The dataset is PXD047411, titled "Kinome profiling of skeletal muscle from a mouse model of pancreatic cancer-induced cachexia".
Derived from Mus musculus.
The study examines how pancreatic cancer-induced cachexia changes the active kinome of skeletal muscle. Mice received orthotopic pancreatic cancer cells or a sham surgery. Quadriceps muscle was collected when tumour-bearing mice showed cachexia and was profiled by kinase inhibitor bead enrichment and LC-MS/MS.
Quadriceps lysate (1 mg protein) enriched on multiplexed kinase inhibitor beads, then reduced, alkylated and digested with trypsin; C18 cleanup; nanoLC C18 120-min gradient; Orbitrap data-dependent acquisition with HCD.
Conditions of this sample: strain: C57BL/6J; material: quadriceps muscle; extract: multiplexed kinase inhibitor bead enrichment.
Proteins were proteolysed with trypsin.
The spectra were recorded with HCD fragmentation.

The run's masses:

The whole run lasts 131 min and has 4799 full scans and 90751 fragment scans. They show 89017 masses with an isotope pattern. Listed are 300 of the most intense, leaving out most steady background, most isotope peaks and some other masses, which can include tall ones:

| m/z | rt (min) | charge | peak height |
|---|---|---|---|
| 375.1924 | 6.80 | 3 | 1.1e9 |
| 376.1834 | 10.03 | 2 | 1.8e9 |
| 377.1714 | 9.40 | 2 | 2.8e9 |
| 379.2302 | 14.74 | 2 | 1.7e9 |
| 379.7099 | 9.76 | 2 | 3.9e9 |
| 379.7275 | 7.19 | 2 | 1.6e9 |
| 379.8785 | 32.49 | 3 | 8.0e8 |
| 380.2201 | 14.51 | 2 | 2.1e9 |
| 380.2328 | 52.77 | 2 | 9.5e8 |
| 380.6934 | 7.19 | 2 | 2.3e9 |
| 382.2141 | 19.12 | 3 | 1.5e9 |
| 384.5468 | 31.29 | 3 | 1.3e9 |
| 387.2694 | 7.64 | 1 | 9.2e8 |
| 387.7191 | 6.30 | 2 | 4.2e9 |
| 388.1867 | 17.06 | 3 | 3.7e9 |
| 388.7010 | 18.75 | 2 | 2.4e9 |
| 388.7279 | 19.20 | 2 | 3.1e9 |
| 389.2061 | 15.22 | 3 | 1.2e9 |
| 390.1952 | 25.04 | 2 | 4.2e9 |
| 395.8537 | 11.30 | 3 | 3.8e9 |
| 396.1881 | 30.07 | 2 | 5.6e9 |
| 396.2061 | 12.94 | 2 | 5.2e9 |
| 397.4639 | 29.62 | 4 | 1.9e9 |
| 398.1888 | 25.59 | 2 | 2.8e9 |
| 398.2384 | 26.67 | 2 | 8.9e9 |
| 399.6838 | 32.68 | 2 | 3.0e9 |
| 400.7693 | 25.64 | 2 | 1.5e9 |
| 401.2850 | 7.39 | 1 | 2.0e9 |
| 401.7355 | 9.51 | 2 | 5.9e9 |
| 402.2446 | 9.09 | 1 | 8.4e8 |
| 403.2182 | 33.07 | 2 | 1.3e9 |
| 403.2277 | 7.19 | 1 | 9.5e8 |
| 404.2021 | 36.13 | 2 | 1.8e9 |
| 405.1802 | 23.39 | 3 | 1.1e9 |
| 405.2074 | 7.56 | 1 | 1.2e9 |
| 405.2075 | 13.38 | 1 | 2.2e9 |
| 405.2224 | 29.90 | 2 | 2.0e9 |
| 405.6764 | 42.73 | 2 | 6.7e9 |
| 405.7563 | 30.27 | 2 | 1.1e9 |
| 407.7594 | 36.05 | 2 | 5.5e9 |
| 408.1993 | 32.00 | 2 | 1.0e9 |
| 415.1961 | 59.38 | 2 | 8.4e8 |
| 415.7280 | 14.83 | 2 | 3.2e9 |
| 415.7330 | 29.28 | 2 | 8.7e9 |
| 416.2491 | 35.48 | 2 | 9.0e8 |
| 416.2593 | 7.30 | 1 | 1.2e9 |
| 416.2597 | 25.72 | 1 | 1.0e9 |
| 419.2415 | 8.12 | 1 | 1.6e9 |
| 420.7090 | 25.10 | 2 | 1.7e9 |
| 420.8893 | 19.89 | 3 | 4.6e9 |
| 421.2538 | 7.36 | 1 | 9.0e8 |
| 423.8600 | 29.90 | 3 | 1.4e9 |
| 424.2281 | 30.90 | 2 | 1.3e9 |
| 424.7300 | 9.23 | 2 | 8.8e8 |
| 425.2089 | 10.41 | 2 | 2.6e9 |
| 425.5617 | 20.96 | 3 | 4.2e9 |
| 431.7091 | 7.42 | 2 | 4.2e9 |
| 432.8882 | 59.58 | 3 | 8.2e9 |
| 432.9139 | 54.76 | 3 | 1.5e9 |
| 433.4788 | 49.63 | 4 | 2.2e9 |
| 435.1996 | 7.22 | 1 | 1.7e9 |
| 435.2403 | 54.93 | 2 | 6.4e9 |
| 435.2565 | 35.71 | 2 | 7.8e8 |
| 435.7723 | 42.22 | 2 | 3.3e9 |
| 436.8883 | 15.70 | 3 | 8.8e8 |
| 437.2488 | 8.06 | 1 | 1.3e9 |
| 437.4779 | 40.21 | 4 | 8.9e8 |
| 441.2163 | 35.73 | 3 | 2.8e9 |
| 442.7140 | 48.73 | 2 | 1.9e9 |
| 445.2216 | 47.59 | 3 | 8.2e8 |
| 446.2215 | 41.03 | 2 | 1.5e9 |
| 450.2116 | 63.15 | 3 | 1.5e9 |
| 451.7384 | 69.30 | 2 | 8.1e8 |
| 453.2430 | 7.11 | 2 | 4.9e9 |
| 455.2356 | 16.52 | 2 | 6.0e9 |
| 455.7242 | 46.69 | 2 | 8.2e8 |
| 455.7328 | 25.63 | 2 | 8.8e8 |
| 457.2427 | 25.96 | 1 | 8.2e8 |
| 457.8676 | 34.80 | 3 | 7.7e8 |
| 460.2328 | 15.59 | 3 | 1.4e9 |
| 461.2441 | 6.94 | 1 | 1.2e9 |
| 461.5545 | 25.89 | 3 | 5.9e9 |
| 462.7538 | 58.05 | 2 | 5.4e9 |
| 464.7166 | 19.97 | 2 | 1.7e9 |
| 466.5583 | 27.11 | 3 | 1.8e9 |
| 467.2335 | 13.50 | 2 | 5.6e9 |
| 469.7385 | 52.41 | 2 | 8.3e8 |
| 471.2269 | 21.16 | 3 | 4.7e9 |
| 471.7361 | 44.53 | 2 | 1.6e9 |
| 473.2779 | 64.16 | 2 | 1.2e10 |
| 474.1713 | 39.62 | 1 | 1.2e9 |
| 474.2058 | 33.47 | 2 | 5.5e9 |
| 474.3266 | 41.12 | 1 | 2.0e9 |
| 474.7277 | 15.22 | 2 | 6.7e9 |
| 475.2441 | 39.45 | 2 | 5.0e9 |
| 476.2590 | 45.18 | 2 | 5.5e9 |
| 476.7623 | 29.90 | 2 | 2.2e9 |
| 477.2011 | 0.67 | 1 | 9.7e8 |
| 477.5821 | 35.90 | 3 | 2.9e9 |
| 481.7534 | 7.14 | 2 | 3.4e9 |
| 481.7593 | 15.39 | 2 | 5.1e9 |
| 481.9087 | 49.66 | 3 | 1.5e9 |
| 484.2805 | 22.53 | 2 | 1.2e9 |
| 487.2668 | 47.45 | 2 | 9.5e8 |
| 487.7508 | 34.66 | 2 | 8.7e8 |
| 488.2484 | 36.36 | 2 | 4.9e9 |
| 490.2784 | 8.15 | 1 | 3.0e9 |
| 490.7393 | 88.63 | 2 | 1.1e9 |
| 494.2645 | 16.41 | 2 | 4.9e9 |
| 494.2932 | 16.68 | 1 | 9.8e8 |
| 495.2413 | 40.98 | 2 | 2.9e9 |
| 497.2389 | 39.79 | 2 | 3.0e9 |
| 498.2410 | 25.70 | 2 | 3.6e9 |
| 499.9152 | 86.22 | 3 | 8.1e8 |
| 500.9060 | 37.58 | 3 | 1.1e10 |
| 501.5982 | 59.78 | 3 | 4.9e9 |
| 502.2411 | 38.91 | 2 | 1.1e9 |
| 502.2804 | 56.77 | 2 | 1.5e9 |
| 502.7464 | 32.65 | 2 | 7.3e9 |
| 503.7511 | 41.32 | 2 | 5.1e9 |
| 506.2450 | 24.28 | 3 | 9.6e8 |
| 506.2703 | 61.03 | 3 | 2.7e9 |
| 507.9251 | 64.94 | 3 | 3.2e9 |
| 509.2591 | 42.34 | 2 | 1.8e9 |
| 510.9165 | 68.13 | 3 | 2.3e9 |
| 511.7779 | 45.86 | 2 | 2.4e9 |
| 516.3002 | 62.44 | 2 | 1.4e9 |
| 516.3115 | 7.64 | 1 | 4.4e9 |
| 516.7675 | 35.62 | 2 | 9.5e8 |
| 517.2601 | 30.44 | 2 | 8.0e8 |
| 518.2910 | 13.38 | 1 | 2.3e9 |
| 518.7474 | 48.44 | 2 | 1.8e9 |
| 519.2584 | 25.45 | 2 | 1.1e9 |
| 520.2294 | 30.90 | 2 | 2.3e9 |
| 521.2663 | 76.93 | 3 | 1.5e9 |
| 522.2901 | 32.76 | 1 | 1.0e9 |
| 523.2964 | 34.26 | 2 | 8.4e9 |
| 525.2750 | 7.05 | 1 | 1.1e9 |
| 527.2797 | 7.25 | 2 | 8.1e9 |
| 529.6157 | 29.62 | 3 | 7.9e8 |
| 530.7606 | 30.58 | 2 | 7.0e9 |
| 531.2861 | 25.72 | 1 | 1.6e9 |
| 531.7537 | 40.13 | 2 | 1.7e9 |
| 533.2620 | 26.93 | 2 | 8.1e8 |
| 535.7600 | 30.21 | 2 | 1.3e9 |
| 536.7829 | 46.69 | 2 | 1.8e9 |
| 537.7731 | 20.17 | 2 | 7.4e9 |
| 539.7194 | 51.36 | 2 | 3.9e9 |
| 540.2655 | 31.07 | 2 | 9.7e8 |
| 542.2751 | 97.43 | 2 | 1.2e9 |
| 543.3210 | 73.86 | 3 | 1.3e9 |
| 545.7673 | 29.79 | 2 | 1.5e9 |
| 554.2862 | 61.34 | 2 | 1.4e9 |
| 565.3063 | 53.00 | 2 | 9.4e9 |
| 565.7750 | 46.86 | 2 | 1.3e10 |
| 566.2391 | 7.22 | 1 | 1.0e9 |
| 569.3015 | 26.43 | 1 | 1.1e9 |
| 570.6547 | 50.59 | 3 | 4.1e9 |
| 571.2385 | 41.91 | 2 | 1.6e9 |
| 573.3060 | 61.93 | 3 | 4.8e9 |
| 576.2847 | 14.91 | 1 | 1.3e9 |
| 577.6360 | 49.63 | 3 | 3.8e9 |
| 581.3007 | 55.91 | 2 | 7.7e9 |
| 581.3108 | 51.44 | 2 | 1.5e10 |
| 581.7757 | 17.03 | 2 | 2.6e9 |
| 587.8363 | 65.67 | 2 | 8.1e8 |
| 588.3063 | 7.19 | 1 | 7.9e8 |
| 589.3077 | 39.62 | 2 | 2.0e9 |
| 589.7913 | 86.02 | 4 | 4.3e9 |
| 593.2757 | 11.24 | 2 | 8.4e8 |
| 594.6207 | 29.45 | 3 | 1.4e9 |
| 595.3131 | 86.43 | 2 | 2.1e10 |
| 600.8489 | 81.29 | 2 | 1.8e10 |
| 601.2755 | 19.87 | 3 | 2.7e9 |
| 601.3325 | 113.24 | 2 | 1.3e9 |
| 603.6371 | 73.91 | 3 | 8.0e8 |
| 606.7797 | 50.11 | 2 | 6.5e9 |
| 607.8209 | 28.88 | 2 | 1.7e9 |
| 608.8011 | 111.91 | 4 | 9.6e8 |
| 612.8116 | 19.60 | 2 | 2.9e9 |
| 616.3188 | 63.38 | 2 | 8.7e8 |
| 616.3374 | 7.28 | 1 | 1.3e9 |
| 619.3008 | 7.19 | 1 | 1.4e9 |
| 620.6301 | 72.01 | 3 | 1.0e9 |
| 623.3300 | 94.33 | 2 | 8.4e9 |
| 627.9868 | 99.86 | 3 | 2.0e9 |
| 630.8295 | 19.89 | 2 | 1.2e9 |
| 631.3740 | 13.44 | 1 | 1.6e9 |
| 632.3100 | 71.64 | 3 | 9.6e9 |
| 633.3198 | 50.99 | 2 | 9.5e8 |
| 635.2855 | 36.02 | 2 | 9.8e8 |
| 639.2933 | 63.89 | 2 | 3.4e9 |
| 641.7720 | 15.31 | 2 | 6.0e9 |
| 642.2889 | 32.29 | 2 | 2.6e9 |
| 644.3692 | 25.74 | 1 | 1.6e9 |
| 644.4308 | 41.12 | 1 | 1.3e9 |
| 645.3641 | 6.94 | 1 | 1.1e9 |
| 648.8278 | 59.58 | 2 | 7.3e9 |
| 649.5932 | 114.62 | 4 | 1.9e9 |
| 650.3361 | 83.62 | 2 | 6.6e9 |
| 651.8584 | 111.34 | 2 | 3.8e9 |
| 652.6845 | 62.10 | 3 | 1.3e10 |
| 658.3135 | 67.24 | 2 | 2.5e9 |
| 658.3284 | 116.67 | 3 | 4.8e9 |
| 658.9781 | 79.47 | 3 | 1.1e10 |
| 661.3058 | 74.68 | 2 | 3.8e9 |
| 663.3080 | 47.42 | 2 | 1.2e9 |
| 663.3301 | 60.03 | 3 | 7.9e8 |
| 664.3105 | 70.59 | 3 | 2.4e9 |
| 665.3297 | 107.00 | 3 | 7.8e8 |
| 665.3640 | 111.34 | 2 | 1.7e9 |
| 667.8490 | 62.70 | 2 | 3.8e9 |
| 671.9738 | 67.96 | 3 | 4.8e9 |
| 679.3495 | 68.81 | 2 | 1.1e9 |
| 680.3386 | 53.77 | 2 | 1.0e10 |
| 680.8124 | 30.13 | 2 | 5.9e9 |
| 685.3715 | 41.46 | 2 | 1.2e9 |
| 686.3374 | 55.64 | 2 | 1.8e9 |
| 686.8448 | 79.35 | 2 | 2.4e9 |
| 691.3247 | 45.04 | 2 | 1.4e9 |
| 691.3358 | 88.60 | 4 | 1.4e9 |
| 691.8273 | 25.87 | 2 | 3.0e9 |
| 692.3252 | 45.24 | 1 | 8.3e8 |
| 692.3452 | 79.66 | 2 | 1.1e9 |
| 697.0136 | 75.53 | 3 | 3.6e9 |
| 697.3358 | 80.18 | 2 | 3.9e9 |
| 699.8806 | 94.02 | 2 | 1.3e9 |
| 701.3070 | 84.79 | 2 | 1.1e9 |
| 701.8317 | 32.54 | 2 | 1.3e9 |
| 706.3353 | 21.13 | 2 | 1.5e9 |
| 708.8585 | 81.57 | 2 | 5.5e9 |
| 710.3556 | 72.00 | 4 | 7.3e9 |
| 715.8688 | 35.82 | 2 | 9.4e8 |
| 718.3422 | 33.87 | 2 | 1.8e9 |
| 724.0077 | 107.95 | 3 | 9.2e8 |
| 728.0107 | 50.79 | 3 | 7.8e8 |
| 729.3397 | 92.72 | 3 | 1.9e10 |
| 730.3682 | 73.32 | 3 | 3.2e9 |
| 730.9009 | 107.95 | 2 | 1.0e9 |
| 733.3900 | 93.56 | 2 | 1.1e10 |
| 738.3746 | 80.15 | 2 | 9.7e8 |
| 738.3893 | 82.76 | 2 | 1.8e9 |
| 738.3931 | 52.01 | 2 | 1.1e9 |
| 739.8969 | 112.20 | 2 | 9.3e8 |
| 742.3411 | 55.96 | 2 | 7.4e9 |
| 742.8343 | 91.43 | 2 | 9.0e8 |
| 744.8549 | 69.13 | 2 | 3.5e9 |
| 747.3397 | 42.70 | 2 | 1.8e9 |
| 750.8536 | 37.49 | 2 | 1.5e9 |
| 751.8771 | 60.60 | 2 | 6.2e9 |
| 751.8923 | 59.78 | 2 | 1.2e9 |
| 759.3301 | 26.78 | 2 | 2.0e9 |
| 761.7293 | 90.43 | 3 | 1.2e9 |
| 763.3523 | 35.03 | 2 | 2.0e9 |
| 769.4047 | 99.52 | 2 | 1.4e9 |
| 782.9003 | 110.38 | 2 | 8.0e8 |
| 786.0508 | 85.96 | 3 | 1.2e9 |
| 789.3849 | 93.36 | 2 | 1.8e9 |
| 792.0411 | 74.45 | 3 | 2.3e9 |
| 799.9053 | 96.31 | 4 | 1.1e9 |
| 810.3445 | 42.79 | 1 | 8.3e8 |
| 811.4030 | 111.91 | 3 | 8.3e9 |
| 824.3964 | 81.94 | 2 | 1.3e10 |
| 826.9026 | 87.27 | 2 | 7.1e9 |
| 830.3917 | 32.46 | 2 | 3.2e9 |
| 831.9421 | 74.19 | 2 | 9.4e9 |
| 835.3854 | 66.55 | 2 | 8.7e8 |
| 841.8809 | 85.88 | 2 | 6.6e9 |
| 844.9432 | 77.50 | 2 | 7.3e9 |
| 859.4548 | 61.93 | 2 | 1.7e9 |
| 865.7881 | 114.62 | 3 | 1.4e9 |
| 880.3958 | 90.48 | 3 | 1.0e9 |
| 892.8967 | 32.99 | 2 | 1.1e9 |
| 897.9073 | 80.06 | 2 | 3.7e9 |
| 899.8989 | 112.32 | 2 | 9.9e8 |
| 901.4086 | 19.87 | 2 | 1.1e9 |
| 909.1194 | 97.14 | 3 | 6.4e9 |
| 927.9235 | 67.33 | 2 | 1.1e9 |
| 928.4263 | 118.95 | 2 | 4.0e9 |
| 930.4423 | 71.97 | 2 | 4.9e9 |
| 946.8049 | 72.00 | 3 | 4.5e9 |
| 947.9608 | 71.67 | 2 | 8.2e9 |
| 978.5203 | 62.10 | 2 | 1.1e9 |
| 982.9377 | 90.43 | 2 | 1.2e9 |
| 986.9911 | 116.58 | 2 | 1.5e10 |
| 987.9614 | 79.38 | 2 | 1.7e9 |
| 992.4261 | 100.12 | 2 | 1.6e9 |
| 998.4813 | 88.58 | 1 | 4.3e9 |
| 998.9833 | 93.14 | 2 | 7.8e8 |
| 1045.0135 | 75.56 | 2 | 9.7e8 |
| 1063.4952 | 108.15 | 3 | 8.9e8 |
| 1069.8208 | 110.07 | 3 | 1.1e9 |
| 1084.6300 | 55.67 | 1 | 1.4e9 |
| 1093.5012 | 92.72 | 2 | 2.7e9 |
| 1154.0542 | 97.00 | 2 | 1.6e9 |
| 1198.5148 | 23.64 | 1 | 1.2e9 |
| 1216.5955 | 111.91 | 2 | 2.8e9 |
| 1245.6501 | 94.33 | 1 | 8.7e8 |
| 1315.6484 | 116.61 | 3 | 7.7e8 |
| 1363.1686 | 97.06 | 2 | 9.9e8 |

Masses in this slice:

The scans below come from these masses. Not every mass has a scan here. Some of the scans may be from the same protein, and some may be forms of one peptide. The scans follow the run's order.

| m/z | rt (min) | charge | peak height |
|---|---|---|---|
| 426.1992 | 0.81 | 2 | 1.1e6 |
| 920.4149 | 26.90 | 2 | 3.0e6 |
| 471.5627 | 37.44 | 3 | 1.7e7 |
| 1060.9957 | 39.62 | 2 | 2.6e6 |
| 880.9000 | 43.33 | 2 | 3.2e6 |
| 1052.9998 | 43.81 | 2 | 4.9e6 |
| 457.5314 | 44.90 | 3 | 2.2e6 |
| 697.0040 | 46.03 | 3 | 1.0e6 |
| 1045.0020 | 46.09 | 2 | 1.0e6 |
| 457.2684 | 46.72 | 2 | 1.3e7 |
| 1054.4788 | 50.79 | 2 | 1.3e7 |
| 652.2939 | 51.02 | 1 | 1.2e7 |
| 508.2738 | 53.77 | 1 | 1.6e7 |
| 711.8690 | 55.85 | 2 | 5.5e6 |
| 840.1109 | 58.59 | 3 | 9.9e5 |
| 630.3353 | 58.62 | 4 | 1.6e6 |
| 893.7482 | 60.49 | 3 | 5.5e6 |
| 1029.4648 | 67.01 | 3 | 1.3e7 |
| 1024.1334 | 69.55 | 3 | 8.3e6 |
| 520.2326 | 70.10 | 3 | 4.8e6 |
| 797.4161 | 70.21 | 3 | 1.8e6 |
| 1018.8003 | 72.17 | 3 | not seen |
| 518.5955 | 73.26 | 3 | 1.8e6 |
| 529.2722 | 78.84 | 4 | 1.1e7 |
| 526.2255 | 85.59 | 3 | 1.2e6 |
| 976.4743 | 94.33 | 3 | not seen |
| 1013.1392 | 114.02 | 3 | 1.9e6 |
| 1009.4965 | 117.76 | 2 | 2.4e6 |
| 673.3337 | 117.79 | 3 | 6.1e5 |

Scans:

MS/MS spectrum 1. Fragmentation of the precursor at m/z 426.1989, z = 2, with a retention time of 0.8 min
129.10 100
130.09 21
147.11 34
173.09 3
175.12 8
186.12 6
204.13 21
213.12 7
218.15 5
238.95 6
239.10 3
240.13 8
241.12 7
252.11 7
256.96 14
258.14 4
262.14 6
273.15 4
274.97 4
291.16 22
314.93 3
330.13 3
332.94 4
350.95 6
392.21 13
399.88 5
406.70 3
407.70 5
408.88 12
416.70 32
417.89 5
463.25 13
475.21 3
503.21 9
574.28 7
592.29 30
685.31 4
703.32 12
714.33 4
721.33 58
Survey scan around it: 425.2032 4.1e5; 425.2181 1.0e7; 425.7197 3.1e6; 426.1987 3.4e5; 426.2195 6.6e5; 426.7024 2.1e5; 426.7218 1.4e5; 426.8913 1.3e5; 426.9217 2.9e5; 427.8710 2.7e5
Possible peptides: {"HNNHMAK": "confident, 98%"}
Ion assignments: 129.10 y1-H2O, 130.09 y1-NH3, 147.11 y1, 218.15 y2, 252.11 b2, 475.21 a4, 503.21 b4, 714.33 y6
Probable second peptide in the scan: KEEATSGK/2 at m/z 425.22, with 204.13 y2, 258.14 b2, 291.16 y3, 392.21 y4, 463.25 y5, 592.29 y6, 703.32 b7, 721.33 y7

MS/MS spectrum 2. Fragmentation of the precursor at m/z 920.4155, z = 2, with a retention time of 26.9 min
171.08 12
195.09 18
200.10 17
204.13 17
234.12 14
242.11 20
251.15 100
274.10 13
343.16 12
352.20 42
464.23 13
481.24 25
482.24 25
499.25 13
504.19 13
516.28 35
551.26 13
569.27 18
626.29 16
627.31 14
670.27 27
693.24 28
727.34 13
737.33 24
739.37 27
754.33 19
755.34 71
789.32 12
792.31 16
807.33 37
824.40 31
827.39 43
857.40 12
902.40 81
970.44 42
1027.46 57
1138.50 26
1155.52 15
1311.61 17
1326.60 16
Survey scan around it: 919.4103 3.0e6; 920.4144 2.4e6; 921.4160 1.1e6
Possible peptides: {"GEP(ox)GATGVQGP(ox)P(ox)GPAGEEGK": "doubtful, 35%", "none of these": "leaning, 65%"}
Ion assignments: 204.13 y2, 242.11 internal P(ox)GA, 343.16 internal P(ox)GAT, 499.25 internal P(ox)GATGV, 827.39 y18^2+, 857.40 y9, 970.44 y10, 1027.46 y11, 1138.50 y12-NH3, 1155.52 y12, 1311.61 y14

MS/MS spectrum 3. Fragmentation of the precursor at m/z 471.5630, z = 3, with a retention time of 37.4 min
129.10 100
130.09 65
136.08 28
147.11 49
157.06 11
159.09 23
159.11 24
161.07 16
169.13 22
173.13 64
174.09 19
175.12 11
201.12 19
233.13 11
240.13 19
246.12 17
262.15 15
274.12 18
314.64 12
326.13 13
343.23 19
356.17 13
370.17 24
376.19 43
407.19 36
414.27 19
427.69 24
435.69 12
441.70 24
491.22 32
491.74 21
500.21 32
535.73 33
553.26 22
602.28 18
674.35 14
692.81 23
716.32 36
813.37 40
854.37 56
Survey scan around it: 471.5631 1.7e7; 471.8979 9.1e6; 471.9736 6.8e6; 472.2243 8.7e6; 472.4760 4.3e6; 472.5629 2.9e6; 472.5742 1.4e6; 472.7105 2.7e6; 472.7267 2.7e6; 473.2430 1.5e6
Possible peptides: {"GMHYLHMEAPVK": "confident, 99%"}
Ion assignments: 129.10 y1-H2O, 130.09 y1-NH3, 136.08 imm. Y, 147.11 y1, 161.07 a2, 326.13 b3, 343.23 y3, 370.17 b6^2+, 414.27 y4, 435.69 b7^2+, 500.21 b8^2+, 535.73 b9^2+, 602.28 b5, 674.35 y6

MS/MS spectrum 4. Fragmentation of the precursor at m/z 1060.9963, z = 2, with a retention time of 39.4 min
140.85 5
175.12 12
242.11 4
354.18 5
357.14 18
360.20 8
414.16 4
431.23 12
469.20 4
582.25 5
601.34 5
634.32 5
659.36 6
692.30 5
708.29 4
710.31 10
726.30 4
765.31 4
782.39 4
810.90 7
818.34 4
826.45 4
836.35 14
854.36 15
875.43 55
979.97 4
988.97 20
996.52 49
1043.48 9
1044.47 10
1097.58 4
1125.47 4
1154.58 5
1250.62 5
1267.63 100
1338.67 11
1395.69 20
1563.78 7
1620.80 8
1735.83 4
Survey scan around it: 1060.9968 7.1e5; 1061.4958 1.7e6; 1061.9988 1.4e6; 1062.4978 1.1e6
Possible peptides: {"GSP(ox)GADGPAGSPGTP(ox)GPQGIAGQR": "tentative, 60%", "none of these": "tentative, 40%"}
Ion assignments: 175.12 y1, 242.11 internal P(ox)GA, 357.14 internal P(ox)GAD, 360.20 y3, 414.16 internal P(ox)GADG, 431.23 y4, 601.34 y6, 708.29 b9-H2O, 726.30 b9, 765.31 b10-H2O, 782.39 y17^2+, 810.90 y18^2+, 826.45 y8, 979.97 y22-H2O^2+, 988.97 y22^2+, 996.52 y10, 1125.47 b14, 1154.58 y12, 1338.67 y14, 1395.69 y15, 1563.78 y17, 1620.80 y18, 1735.83 y19

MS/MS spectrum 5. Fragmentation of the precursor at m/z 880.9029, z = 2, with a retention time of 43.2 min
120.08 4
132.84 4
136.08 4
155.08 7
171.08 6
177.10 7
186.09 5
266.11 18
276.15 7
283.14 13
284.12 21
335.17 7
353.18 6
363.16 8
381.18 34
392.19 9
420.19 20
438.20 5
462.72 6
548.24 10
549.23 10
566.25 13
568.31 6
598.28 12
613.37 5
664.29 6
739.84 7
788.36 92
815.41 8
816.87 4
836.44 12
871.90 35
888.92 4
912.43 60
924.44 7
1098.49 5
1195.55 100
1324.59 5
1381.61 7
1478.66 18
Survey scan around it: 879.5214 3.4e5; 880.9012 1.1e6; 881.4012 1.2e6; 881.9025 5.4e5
Possible peptides: {"QGPPGEPGEPGGSGPMGPR": "fairly confident, 90%"}
Ion assignments: 155.08 internal GP, 186.09 b2, 266.11 b3-NH3, 283.14 b3, 284.12 internal PGE, 363.16 b4-NH3, 381.18 internal PPGE, 420.19 b5-NH3, 438.20 internal PGEPG, 548.24 b6-H2O, 549.23 b6-NH3, 566.25 b6, 598.28 y13^2+, 739.84 y16^2+, 788.36 y17^2+, 816.87 y18^2+, 871.90 p-H2O^2+, 912.43 y10, 1098.49 y12, 1195.55 y13, 1324.59 y14, 1381.61 y15, 1478.66 y16

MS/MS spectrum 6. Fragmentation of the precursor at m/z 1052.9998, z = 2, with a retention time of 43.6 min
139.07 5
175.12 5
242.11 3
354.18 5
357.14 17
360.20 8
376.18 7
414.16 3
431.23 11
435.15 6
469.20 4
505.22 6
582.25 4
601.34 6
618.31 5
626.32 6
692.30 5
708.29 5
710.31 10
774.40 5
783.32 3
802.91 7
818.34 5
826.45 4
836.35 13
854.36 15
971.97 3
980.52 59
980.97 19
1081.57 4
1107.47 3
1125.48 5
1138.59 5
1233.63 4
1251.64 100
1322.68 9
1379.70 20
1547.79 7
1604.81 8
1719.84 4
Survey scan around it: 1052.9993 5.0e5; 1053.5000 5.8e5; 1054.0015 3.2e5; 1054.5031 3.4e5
Possible peptides: {"GSP(ox)GADGPAGSPGTPGPQGIAGQR": "tentative, 60%", "none of these": "tentative, 40%"}
Ion assignments: 175.12 y1, 242.11 internal P(ox)GA, 357.14 internal P(ox)GAD, 360.20 y3, 414.16 internal P(ox)GADG, 431.23 y4, 601.34 y6, 708.29 b9-H2O, 774.40 y17^2+, 783.32 b10, 802.91 y18^2+, 826.45 y8, 971.97 y22-H2O^2+, 980.52 y10, 980.97 y22^2+, 1081.57 y11, 1107.47 b14-H2O, 1125.48 b14, 1138.59 y12, 1322.68 y14, 1379.70 y15, 1547.79 y17, 1604.81 y18, 1719.84 y19

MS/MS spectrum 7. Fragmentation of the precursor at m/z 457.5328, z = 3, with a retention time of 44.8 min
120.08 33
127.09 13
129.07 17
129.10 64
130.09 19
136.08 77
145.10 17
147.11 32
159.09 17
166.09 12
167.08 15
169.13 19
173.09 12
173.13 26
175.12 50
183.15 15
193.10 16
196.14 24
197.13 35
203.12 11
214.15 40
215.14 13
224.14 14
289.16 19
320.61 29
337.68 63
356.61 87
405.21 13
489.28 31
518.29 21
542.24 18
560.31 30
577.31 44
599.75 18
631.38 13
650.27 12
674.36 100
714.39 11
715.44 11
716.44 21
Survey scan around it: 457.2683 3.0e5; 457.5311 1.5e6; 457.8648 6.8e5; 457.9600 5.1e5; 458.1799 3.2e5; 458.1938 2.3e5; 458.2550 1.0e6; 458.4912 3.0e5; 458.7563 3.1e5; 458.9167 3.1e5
Possible peptides: {"ATDAEADVASLNR + a calcium ion in place of two protons (+37.947 Da) (site open)": "fairly confident, 90%"}
Ion assignments: 145.10 a2, 173.09 b2, 175.12 y1, 289.16 y2, 489.28 y4, 542.24 y10^2+, 560.31 y5, 599.75 y11^2+, 650.27 y12^2+

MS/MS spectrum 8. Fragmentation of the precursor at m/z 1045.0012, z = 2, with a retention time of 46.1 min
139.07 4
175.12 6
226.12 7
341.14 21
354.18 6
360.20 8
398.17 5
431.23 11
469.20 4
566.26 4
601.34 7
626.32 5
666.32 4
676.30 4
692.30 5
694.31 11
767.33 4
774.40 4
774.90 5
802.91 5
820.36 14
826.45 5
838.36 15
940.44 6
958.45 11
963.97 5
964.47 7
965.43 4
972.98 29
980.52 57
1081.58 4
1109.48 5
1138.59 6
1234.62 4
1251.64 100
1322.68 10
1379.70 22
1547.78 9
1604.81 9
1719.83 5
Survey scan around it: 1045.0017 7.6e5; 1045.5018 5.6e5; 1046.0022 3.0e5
Possible peptides: {"GSPGADGPAGSPGTPGPQGIAGQR": "confident, 99%"}
Ion assignments: 175.12 y1, 226.12 internal PQ, 341.14 internal PGAD, 360.20 y3, 398.17 internal PGADG, 431.23 y4, 601.34 y6, 692.30 b9-H2O, 767.33 b10, 774.40 y17^2+, 774.90 y17^2+ isotope, 802.91 y18^2+, 826.45 y8, 963.97 y22-H2O^2+, 964.47 y22-H2O^2+ isotope, 972.98 y22^2+, 980.52 y10, 1109.48 b14, 1138.59 y12, 1322.68 y14, 1379.70 y15, 1547.78 y17, 1604.81 y18, 1719.83 y19

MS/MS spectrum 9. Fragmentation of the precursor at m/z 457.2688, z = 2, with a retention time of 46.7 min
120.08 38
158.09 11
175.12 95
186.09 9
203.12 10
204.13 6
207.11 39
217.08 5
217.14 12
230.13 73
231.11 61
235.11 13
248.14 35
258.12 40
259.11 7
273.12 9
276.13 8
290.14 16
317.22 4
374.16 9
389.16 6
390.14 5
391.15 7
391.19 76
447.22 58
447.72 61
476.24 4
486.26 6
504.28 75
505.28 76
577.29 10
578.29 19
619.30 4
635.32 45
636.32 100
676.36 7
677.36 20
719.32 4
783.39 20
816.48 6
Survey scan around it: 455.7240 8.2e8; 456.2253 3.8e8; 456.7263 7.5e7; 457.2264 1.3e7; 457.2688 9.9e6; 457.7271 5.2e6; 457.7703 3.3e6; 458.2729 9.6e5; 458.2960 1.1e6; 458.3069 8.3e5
Possible peptides: {"PSDALILGK": "doubtful, 35%", "none of these": "leaning, 65%"}
Ion assignments: 204.13 y2, 317.22 y3, 816.48 y8

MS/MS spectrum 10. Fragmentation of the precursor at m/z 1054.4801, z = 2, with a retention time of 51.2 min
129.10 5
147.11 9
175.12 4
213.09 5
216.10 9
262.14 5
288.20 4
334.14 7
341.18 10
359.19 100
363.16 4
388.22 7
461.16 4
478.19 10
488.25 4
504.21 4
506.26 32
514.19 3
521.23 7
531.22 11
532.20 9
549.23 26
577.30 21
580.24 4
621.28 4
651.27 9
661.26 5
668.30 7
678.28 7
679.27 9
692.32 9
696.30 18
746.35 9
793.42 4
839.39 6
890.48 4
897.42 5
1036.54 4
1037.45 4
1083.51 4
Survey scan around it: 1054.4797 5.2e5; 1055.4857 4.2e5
Possible peptides: {"GEAGPP(ox)GPAGFAGPP(ox)GADGQP(ox)GAK": "doubtful, 30%", "GEAGPPGP(ox)AGFAGPP(ox)GADGQP(ox)GAK": "doubtful, 5%", "none of these": "leaning, 65%"}
Ion assignments for the first candidate: 129.10 y1-H2O, 147.11 y1, 388.22 y4, 897.42 y20^2+, 1083.51 y12

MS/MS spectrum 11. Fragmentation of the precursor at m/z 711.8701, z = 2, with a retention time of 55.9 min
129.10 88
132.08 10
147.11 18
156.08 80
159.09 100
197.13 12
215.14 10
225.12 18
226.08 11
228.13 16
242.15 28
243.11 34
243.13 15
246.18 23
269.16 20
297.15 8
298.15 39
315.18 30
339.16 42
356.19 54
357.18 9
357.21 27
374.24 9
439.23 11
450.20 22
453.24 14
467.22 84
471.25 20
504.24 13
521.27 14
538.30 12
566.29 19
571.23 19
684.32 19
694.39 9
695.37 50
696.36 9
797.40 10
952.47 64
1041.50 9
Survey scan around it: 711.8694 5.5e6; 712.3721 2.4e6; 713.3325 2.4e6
Possible peptides: {"GVWKPETNEILH": "leaning, 65%", "none of these": "doubtful, 35%"}
Ion assignments: 129.10 a2, 156.08 y1, 159.09 imm. W, 269.16 y2, 315.18 a3, 339.16 internal NEI-H2O, 357.18 internal NEI, 571.23 internal PETNE, 684.32 internal PETNEI, 952.47 y8, 1041.50 b9

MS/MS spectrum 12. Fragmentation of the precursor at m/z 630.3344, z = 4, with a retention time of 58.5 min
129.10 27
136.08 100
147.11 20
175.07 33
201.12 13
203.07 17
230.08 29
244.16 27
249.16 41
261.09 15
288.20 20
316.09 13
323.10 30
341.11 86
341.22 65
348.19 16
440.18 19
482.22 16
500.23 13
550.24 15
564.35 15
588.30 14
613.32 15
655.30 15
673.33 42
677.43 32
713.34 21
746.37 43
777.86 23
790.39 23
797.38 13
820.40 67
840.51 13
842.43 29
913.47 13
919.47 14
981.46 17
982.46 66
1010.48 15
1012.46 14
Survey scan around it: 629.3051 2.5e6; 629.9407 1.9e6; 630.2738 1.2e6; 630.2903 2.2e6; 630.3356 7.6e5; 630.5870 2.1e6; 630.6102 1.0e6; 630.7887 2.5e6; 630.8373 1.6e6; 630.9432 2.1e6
Possible peptides: {"KAPVPALYVTEAEVHAPASQSQPK": "fairly confident, 90%"}
Ion assignments: 129.10 y1-H2O, 136.08 imm. Y, 147.11 y1, 244.16 y2, 564.35 b6, 677.43 b7, 790.39 y15^2+, 842.43 y8, 913.47 y9
Probable second peptide in the scan: DSMEVQWHEPVSDGGSK/3 at m/z 629.94, with 203.07 b2, 348.19 y4, 550.24 y6, 746.37 y8, 1012.46 y10

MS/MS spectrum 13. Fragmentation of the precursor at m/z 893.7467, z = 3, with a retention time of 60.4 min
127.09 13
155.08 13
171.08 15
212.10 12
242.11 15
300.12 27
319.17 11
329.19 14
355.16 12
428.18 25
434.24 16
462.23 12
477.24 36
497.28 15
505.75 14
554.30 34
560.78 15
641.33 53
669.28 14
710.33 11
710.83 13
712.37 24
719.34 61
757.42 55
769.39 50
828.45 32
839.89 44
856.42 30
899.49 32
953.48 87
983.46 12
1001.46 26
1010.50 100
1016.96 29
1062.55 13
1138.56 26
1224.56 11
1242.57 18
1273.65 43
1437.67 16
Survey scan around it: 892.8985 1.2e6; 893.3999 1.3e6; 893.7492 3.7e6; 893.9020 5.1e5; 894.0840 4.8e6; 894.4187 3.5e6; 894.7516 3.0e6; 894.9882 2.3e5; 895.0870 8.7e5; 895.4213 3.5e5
Possible peptides: {"GFSGLQGPP(ox)GSPGSP(ox)GEQGPSGASGPAGPR": "doubtful, 35%", "none of these": "leaning, 65%"}
Ion assignments: 127.09 internal GP-CO, 155.08 internal GP, 171.08 internal P(ox)G, 242.11 internal GSP, 300.12 internal P(ox)GE, 329.19 y3, 355.16 internal PP(ox)GS, 428.18 internal P(ox)GEQ, 434.24 a5, 462.23 b5, 477.24 y11^2+, 497.28 y5, 505.75 y12^2+, 554.30 y6, 560.78 y13-H2O^2+, 641.33 y7, 710.33 y16-H2O^2+, 710.83 y16-NH3^2+, 712.37 y8, 719.34 y16^2+, 769.39 y9, 839.89 y19^2+, 856.42 y10, 953.48 y11, 983.46 b11-H2O, 1001.46 b11, 1010.50 y12, 1016.96 y23^2+, 1138.56 y13, 1224.56 b14-H2O, 1242.57 b14, 1437.67 y16

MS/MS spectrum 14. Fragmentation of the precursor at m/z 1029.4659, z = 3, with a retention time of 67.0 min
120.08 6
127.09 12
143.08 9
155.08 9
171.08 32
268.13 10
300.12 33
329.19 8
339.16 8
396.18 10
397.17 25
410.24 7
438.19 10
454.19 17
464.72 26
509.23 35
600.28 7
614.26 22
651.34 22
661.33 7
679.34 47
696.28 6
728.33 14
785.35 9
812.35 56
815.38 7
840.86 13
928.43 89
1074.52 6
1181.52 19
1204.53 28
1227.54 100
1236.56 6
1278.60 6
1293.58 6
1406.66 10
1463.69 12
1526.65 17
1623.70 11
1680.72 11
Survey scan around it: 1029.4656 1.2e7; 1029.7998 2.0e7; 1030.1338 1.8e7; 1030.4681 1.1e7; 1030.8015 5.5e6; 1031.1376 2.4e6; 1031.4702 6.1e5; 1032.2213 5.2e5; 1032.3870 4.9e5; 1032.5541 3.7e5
Possible peptides: {"GLP(ox)GPP(ox)GAP(ox)GPQGFQGPP(ox)GEP(ox)GEP(ox)GGSGPMGPR": "doubtful, 30%", "none of these": "leaning, 70%"}
Ion assignments: 120.08 imm. F, 127.09 internal GP-CO, 143.08 internal P(ox)G-CO, 155.08 internal GP, 171.08 internal P(ox)G, 268.13 internal P(ox)GP, 300.12 internal P(ox)GE, 329.19 y3, 339.16 internal PP(ox)GA, 396.18 internal P(ox)GPQ, 397.17 internal PP(ox)GE, 438.19 internal P(ox)GPP(ox)G, 464.72 y10^2+, 509.23 internal P(ox)GPP(ox)GA, 600.28 internal P(ox)GPQGF, 651.34 a8, 661.33 b8-H2O, 679.34 b8, 812.35 y17^2+, 815.38 y9, 840.86 y18^2+, 928.43 y10, 1074.52 b12, 1204.53 y25^2+, 1227.54 y13, 1278.60 b14, 1406.66 b15, 1463.69 b16, 1526.65 y16, 1623.70 y17, 1680.72 y18

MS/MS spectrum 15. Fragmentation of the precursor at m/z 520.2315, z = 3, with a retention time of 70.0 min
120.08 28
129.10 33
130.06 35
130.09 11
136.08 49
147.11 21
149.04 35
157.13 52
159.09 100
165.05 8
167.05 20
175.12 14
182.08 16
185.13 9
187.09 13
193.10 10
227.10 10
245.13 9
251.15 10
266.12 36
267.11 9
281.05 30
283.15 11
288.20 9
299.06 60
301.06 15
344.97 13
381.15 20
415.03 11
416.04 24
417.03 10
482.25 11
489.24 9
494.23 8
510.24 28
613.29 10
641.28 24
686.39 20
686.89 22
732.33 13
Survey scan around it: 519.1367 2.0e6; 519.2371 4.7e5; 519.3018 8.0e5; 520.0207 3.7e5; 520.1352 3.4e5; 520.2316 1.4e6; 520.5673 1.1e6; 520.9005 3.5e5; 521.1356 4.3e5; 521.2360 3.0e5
Possible peptides: {"AGHPFMWNEHLGY": "confident, 99%"}
Ion assignments: 120.08 imm. F, 136.08 imm. Y, 159.09 imm. W, 182.08 y1, 245.13 y4^2+, 266.12 b3, 381.15 internal NEH, 482.25 a5, 489.24 y4, 494.23 internal NEHL, 510.24 b5, 613.29 a6, 641.28 b6, 732.33 y6

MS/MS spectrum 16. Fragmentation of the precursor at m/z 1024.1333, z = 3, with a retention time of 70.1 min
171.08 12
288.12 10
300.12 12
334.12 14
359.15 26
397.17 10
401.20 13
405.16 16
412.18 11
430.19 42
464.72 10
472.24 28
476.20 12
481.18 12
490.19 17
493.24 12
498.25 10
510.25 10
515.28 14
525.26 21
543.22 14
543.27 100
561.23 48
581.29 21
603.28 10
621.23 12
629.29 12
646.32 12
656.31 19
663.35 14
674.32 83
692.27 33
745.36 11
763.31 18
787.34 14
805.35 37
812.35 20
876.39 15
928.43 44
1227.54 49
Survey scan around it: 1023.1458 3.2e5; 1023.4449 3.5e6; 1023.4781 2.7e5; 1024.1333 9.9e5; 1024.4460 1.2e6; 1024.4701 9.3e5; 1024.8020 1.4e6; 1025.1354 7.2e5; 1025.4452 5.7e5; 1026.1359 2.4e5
Possible peptides: {"GLP(ox)GPPGAP(ox)GPQGFQGPP(ox)GEP(ox)GEP(ox)GGSGPMGPR": "doubtful, 35%", "none of these": "leaning, 65%"}
Ion assignments: 464.72 y10^2+, 663.35 b8, 812.35 y17^2+, 928.43 y10, 1227.54 y13

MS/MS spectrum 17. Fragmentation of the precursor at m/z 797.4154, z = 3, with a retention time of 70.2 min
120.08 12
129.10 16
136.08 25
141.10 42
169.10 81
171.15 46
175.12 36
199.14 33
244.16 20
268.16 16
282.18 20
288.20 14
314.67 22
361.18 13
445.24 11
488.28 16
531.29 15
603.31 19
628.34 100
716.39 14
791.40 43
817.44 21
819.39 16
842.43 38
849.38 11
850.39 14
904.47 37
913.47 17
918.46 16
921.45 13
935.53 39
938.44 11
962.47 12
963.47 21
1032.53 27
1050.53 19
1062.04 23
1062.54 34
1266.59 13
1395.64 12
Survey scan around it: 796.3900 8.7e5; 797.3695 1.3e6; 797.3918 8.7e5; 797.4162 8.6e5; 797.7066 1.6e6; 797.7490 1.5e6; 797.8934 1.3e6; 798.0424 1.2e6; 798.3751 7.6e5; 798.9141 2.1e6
Relative to scan 12, this peptide measures about 128.08 Da lighter. The peaks in common include scan 12's y2, y8 and y9.
Possible peptides: {"APVPALYVTEAEVHAPASQSQPK": "fairly confident, 90%"}
Ion assignments: 129.10 y1-H2O, 136.08 imm. Y, 141.10 a2, 169.10 b2, 244.16 y2, 268.16 b3, 282.18 internal PAL, 445.24 internal PALY, 791.40 p-H2O^3+, 842.43 y8, 913.47 y9, 921.45 y17^2+, 1032.53 y10-H2O, 1050.53 y10, 1062.04 y20^2+, 1062.54 y20^2+ isotope
Probable second peptide in the scan: VVESM(ox)QSTLDAEIR/2 at m/z 797.39, with 175.12 y1, 199.14 b2, 288.20 y2, 488.28 y4, 603.31 y5, 716.39 y6, 817.44 y7, 904.47 y8, 1266.59 y11, 1395.64 y12

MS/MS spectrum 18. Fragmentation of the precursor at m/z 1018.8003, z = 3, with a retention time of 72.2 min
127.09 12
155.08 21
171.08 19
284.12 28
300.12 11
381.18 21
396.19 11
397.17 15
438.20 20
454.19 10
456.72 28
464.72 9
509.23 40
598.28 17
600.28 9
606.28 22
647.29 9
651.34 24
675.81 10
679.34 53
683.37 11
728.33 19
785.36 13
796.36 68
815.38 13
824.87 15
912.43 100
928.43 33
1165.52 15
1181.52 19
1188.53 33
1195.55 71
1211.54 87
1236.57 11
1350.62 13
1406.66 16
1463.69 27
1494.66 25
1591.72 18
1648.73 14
Possible peptides: {"GLP(ox)GPP(ox)GAP(ox)GPQGFQGPPGEP(ox)GEPGGSGPMGPR": "doubtful, 15%", "GLP(ox)GPP(ox)GAP(ox)GPQGFQGPP(ox)GEPGEPGGSGPMGPR": "doubtful, 15%", "none of these": "leaning, 70%"}
Ion assignments for the first candidate: 127.09 internal GP-CO, 155.08 internal GP, 171.08 internal P(ox)G, 284.12 internal PGE, 300.12 internal GEP(ox), 381.18 internal P(ox)GPP(ox), 396.19 internal P(ox)GPQ, 397.17 internal PGEP(ox), 438.20 internal P(ox)GPP(ox)G, 454.19 internal PGEP(ox)G, 456.72 y10^2+, 509.23 internal P(ox)GPP(ox)GA, 600.28 internal P(ox)GPQGF, 606.28 y13^2+, 651.34 a8, 679.34 b8, 796.36 y17^2+, 815.38 y9, 824.87 y18^2+, 912.43 y10, 1188.53 y25^2+, 1211.54 y13, 1406.66 b15, 1463.69 b16, 1494.66 y16, 1591.72 y17, 1648.73 y18

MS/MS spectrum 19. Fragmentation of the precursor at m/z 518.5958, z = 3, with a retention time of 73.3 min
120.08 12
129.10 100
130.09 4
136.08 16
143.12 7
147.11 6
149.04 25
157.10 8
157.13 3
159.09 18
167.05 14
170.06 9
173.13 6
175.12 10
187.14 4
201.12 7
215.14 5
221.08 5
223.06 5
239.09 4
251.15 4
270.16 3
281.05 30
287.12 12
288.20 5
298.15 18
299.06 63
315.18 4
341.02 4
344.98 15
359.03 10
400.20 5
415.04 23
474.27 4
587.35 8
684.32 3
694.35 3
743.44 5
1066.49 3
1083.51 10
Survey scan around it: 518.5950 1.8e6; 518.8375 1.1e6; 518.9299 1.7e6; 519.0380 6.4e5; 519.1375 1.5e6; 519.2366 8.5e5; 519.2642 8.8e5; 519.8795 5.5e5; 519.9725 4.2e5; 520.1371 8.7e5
Possible peptides: {"GVWKPETNEILHM": "leaning, 70%", "none of these": "doubtful, 30%"}
Ion assignments: 129.10 a2, 157.10 b2, 159.09 imm. W, 287.12 y2, 315.18 a3, 400.20 y3, 684.32 internal PETNEI, 694.35 b12-NH3^2+, 1066.49 y9-NH3, 1083.51 y9

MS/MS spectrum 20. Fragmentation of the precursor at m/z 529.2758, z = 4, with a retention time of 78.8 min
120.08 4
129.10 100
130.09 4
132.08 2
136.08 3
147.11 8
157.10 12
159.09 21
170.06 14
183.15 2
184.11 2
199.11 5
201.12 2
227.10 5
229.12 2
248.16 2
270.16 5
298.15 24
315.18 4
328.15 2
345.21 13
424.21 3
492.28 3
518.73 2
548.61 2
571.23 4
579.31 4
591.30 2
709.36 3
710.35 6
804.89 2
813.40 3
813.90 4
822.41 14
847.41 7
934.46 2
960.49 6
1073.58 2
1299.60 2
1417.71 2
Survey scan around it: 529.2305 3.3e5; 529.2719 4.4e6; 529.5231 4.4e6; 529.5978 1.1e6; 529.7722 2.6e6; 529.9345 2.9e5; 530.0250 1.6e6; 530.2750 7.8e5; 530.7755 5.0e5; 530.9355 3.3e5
Possible peptides: {"GVWKPETNEILHMSFPTK": "fairly confident, 90%"}
Ion assignments: 120.08 imm. F, 129.10 a2, 130.09 y1-NH3, 147.11 y1, 157.10 b2, 159.09 imm. W, 199.11 internal PT, 227.10 internal PE, 248.16 y2, 315.18 a3, 328.15 internal PET, 345.21 y3, 424.21 y7^2+, 492.28 y4, 548.61 y14^3+, 571.23 internal PETNE, 579.31 y5, 591.30 y15^3+, 709.36 y12^2+, 710.35 y6, 813.40 y14-H2O^2+, 813.90 y14-NH3^2+, 822.41 y14^2+, 847.41 y7, 960.49 y8, 1073.58 y9, 1417.71 y12

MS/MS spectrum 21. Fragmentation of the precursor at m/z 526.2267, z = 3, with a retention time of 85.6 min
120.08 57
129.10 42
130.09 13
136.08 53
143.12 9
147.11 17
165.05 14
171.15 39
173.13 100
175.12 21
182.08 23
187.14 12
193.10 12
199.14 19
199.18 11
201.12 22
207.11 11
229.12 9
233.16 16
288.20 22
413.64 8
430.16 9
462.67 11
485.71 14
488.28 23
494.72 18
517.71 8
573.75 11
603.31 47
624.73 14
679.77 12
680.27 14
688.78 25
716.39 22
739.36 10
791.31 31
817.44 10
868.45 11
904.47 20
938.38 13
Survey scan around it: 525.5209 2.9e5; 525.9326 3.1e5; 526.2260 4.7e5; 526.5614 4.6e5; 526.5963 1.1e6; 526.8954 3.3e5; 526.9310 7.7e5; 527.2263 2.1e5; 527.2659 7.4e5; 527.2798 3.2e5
Possible peptides: {"SIDDLEDELYAQK plus a calcium ion in place of two protons (+37.947 Da), site not determined": "doubtful, 30%", "LSPSQDHDSSDSSSK": "doubtful, 25%", "none of these": "tentative, 45%"}
Ion assignments for the first candidate: 129.10 y1-H2O, 130.09 y1-NH3, 136.08 imm. Y, 147.11 y1, 173.13 a2, 201.12 b2, 573.75 y9^2+, 679.77 y11-H2O^2+, 680.27 y11-NH3^2+, 688.78 y11^2+

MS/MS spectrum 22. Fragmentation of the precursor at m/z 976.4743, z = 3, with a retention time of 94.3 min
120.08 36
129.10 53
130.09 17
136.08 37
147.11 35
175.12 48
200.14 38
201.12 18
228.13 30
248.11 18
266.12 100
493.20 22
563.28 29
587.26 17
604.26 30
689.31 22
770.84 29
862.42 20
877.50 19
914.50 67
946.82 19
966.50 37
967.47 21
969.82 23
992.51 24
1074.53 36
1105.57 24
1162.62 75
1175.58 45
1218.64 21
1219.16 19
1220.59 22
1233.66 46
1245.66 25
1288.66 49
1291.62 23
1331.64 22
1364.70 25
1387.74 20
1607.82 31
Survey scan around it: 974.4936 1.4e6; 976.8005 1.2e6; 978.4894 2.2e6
Possible peptides: {"AGHPFMWNEHLGYVLTC(cam)PSNLGTGLR": "fairly confident, 90%"}
Ion assignments: 120.08 imm. F, 136.08 imm. Y, 175.12 y1, 200.14 internal NL-CO, 228.13 internal NL, 248.11 b3-H2O, 266.12 b3, 604.26 b10^2+, 689.31 b12^2+, 770.84 b13^2+, 914.50 y9, 1074.53 y10, 1175.58 y11, 1288.66 y12, 1331.64 y23^2+, 1387.74 y13, 1607.82 y15

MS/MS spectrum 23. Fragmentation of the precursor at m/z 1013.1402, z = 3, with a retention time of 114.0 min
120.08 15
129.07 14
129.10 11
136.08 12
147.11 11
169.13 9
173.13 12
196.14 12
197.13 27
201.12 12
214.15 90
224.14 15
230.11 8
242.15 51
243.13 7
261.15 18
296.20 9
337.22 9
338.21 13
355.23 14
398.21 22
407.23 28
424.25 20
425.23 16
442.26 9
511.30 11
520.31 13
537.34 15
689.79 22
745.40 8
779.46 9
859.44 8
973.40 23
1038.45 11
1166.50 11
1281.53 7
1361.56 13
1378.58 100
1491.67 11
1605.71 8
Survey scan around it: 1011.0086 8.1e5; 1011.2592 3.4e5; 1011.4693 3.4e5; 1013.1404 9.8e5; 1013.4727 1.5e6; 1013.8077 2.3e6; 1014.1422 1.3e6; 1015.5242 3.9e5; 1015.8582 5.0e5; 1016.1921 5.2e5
Possible peptides: {"QIISILESM(ox)SNDTN(deam)LPDQC(cam)NSFLHNK picked at isotope +2": "tentative, 40%", "QIISILESM(ox)SN(deam)DTNLPDQC(cam)NSFLHNK picked at isotope +2": "doubtful, 25%", "QIISILESM(ox)SNDTNLPDQC(cam)NSFLHNK picked at isotope +3": "doubtful, 10%", "QIISILESMSNDTNLP(ox)DQC(cam)NSFLHNK picked at isotope +3": "doubtful, 5%", "none of these": "doubtful, 20%"}
Ion assignments for the first candidate: 120.08 imm. F, 129.10 y1-H2O, 147.11 y1, 173.13 internal IS-CO, 201.12 internal IS, 214.15 a2, 224.14 b2-H2O, 242.15 b2, 243.13 internal LE, 261.15 y2, 337.22 b3-H2O, 338.21 b3-NH3, 355.23 b3, 398.21 y3, 424.25 b4-H2O, 425.23 b4-NH3, 442.26 b4, 511.30 y4, 537.34 b5-H2O, 745.40 y6, 779.46 b7-H2O, 859.44 y7

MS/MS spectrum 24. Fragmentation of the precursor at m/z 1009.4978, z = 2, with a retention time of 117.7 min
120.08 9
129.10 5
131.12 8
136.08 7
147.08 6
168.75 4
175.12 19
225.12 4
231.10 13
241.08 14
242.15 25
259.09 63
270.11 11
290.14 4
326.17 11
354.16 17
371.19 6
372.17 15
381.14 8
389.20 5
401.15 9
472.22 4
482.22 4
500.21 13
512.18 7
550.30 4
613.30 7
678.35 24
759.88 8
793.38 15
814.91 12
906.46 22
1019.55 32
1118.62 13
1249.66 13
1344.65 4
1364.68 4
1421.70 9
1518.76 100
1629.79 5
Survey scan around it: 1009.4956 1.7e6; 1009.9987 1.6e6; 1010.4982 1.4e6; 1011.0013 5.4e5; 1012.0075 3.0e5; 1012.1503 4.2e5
Possible peptides: {"EEIQPGDMVIIDQFIDR": "confident, 99%"}
Ion assignments: 120.08 imm. F, 175.12 y1, 231.10 a2, 241.08 b2-H2O, 242.15 internal IQ, 259.09 b2, 270.11 internal PGD, 290.14 y2, 354.16 b3-H2O, 371.19 internal EIQ, 372.17 b3, 401.15 internal PGDM, 482.22 b4-H2O, 500.21 internal PGDMV, 550.30 y4, 613.30 internal PGDMVI, 678.35 y5, 759.88 y13^2+, 793.38 y6, 814.91 y14-H2O^2+, 906.46 y7, 1019.55 y8, 1118.62 y9, 1249.66 y10, 1364.68 y11, 1421.70 y12, 1518.76 y13, 1629.79 y14-NH3

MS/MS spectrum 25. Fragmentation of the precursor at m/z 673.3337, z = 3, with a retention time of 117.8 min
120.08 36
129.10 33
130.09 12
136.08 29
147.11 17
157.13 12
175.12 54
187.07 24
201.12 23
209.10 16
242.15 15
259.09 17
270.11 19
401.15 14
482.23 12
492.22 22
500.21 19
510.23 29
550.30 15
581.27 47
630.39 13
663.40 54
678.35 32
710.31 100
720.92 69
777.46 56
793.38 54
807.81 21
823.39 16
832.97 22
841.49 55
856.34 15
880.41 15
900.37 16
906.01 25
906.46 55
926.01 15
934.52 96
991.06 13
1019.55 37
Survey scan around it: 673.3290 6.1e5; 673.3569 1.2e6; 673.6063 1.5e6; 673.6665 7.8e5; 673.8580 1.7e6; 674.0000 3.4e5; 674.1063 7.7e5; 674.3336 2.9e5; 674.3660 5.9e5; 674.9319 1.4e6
Same neutral mass as scan 24, in a different charge state and at about the same time. Recurring here: scan 24's b2, y1, y4, y5, y6, y7 and y8.
Possible peptides: {"EEIQPGDMVIIDQFIDR": "confident, 99%"}
Ion assignments: 120.08 imm. F, 175.12 y1, 259.09 b2, 270.11 internal PGD, 401.15 internal PGDM, 500.21 internal PGDMV, 550.30 y4, 678.35 y5, 793.38 y6, 900.37 b8, 906.46 y7, 1019.55 y8

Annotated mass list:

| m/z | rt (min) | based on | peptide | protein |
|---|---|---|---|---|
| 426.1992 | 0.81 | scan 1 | HNNHMAK | Ckm (or a close relative) |
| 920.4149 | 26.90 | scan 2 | GEP(ox)GATGVQGP(ox)P(ox)GPAGEEGK (only a guess) | Col1a1, if the peptide is right |
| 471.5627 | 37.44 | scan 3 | GMHYLHMEAPVK | Map3k20 |
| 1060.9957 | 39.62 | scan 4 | GSP(ox)GADGPAGSPGTP(ox)GPQGIAGQR (uncertain) | Col1a1, if the peptide is right |
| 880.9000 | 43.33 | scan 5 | QGPPGEPGEPGGSGPMGPR | Col1a1 |
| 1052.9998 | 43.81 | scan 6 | GSP(ox)GADGPAGSPGTPGPQGIAGQR (uncertain) | Col1a1, if the peptide is right |
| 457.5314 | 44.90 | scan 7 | ATDAEADVASLNR with a calcium ion in place of two protons (+37.947 Da) (unlocalised) | Tpm1 (or a close relative) |
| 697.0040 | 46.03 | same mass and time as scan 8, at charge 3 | GSPGADGPAGSPGTPGPQGIAGQR | Col1a1 |
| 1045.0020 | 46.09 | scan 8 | GSPGADGPAGSPGTPGPQGIAGQR | Col1a1 |
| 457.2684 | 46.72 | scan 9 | PSDALILGK (only a guess) | Mtap, if the peptide is right |
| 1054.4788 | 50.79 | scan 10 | GEAGPP(ox)GPAGFAGPP(ox)GADGQP(ox)GAK (only a guess) | Col1a1, if the peptide is right |
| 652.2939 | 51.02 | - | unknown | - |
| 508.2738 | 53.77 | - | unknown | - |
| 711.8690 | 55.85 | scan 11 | GVWKPETNEILH (uncertain) | Tmem38a, if the peptide is right |
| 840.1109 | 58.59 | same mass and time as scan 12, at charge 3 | KAPVPALYVTEAEVHAPASQSQPK | Obscn |
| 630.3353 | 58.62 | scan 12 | KAPVPALYVTEAEVHAPASQSQPK | Obscn |
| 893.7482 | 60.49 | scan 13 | GFSGLQGPP(ox)GSPGSP(ox)GEQGPSGASGPAGPR (only a guess) | Col1a1, if the peptide is right |
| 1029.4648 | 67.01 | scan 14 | GLP(ox)GPP(ox)GAP(ox)GPQGFQGPP(ox)GEP(ox)GEP(ox)GGSGPMGPR (only a guess) | Col1a1, if the peptide is right |
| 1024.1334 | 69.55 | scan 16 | GLP(ox)GPPGAP(ox)GPQGFQGPP(ox)GEP(ox)GEP(ox)GGSGPMGPR (only a guess) | Col1a1, if the peptide is right |
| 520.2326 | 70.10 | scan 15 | AGHPFMWNEHLGY | Ckm |
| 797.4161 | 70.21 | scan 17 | APVPALYVTEAEVHAPASQSQPK | Obscn |
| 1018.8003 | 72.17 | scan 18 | GLP(ox)GPP(ox)GAP(ox)GPQGFQGPPGEP(ox)GEPGGSGPMGPR (only a guess) | Col1a1, if the peptide is right |
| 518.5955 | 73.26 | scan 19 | GVWKPETNEILHM (uncertain) | Tmem38a, if the peptide is right |
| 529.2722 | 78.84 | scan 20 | GVWKPETNEILHMSFPTK | Tmem38a |
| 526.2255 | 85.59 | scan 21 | SIDDLEDELYAQK, carrying a calcium ion in place of two protons (+37.947 Da) at an undetermined site (only a guess) | Tpm1, if the peptide is right |
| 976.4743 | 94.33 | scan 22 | AGHPFMWNEHLGYVLTC(cam)PSNLGTGLR | Ckm |
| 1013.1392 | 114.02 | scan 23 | QIISILESM(ox)SNDTN(deam)LPDQC(cam)NSFLHNK picked at isotope +2 (only a guess) | Map3k20, if the peptide is right |
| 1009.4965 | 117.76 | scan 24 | EEIQPGDMVIIDQFIDR | Mtap |
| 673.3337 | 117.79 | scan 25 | EEIQPGDMVIIDQFIDR | Mtap |

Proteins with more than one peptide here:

- Scans 1, 15 and 22: 3 peptides of Creatine kinase M-type (Ckm, P07310). These scans cover residues 26-32 and 267-292 of its 381 residues. 1 of the peptides could also come from a close relative.
- Scans 5 and 8: 2 peptides of Collagen alpha-1(I) chain (Col1a1, P11087). These scans cover residues 191-209 and 924-947 of its 1453 residues. Scans 2, 4, 6, 10, 13, 14, 16 and 18 may belong here too.
- Scans 12 and 17: 2 peptides of non-specific serine/threonine protein kinase (Obscn, E9QQ96). These scans cover residues 7179-7202 of its 7496 residues.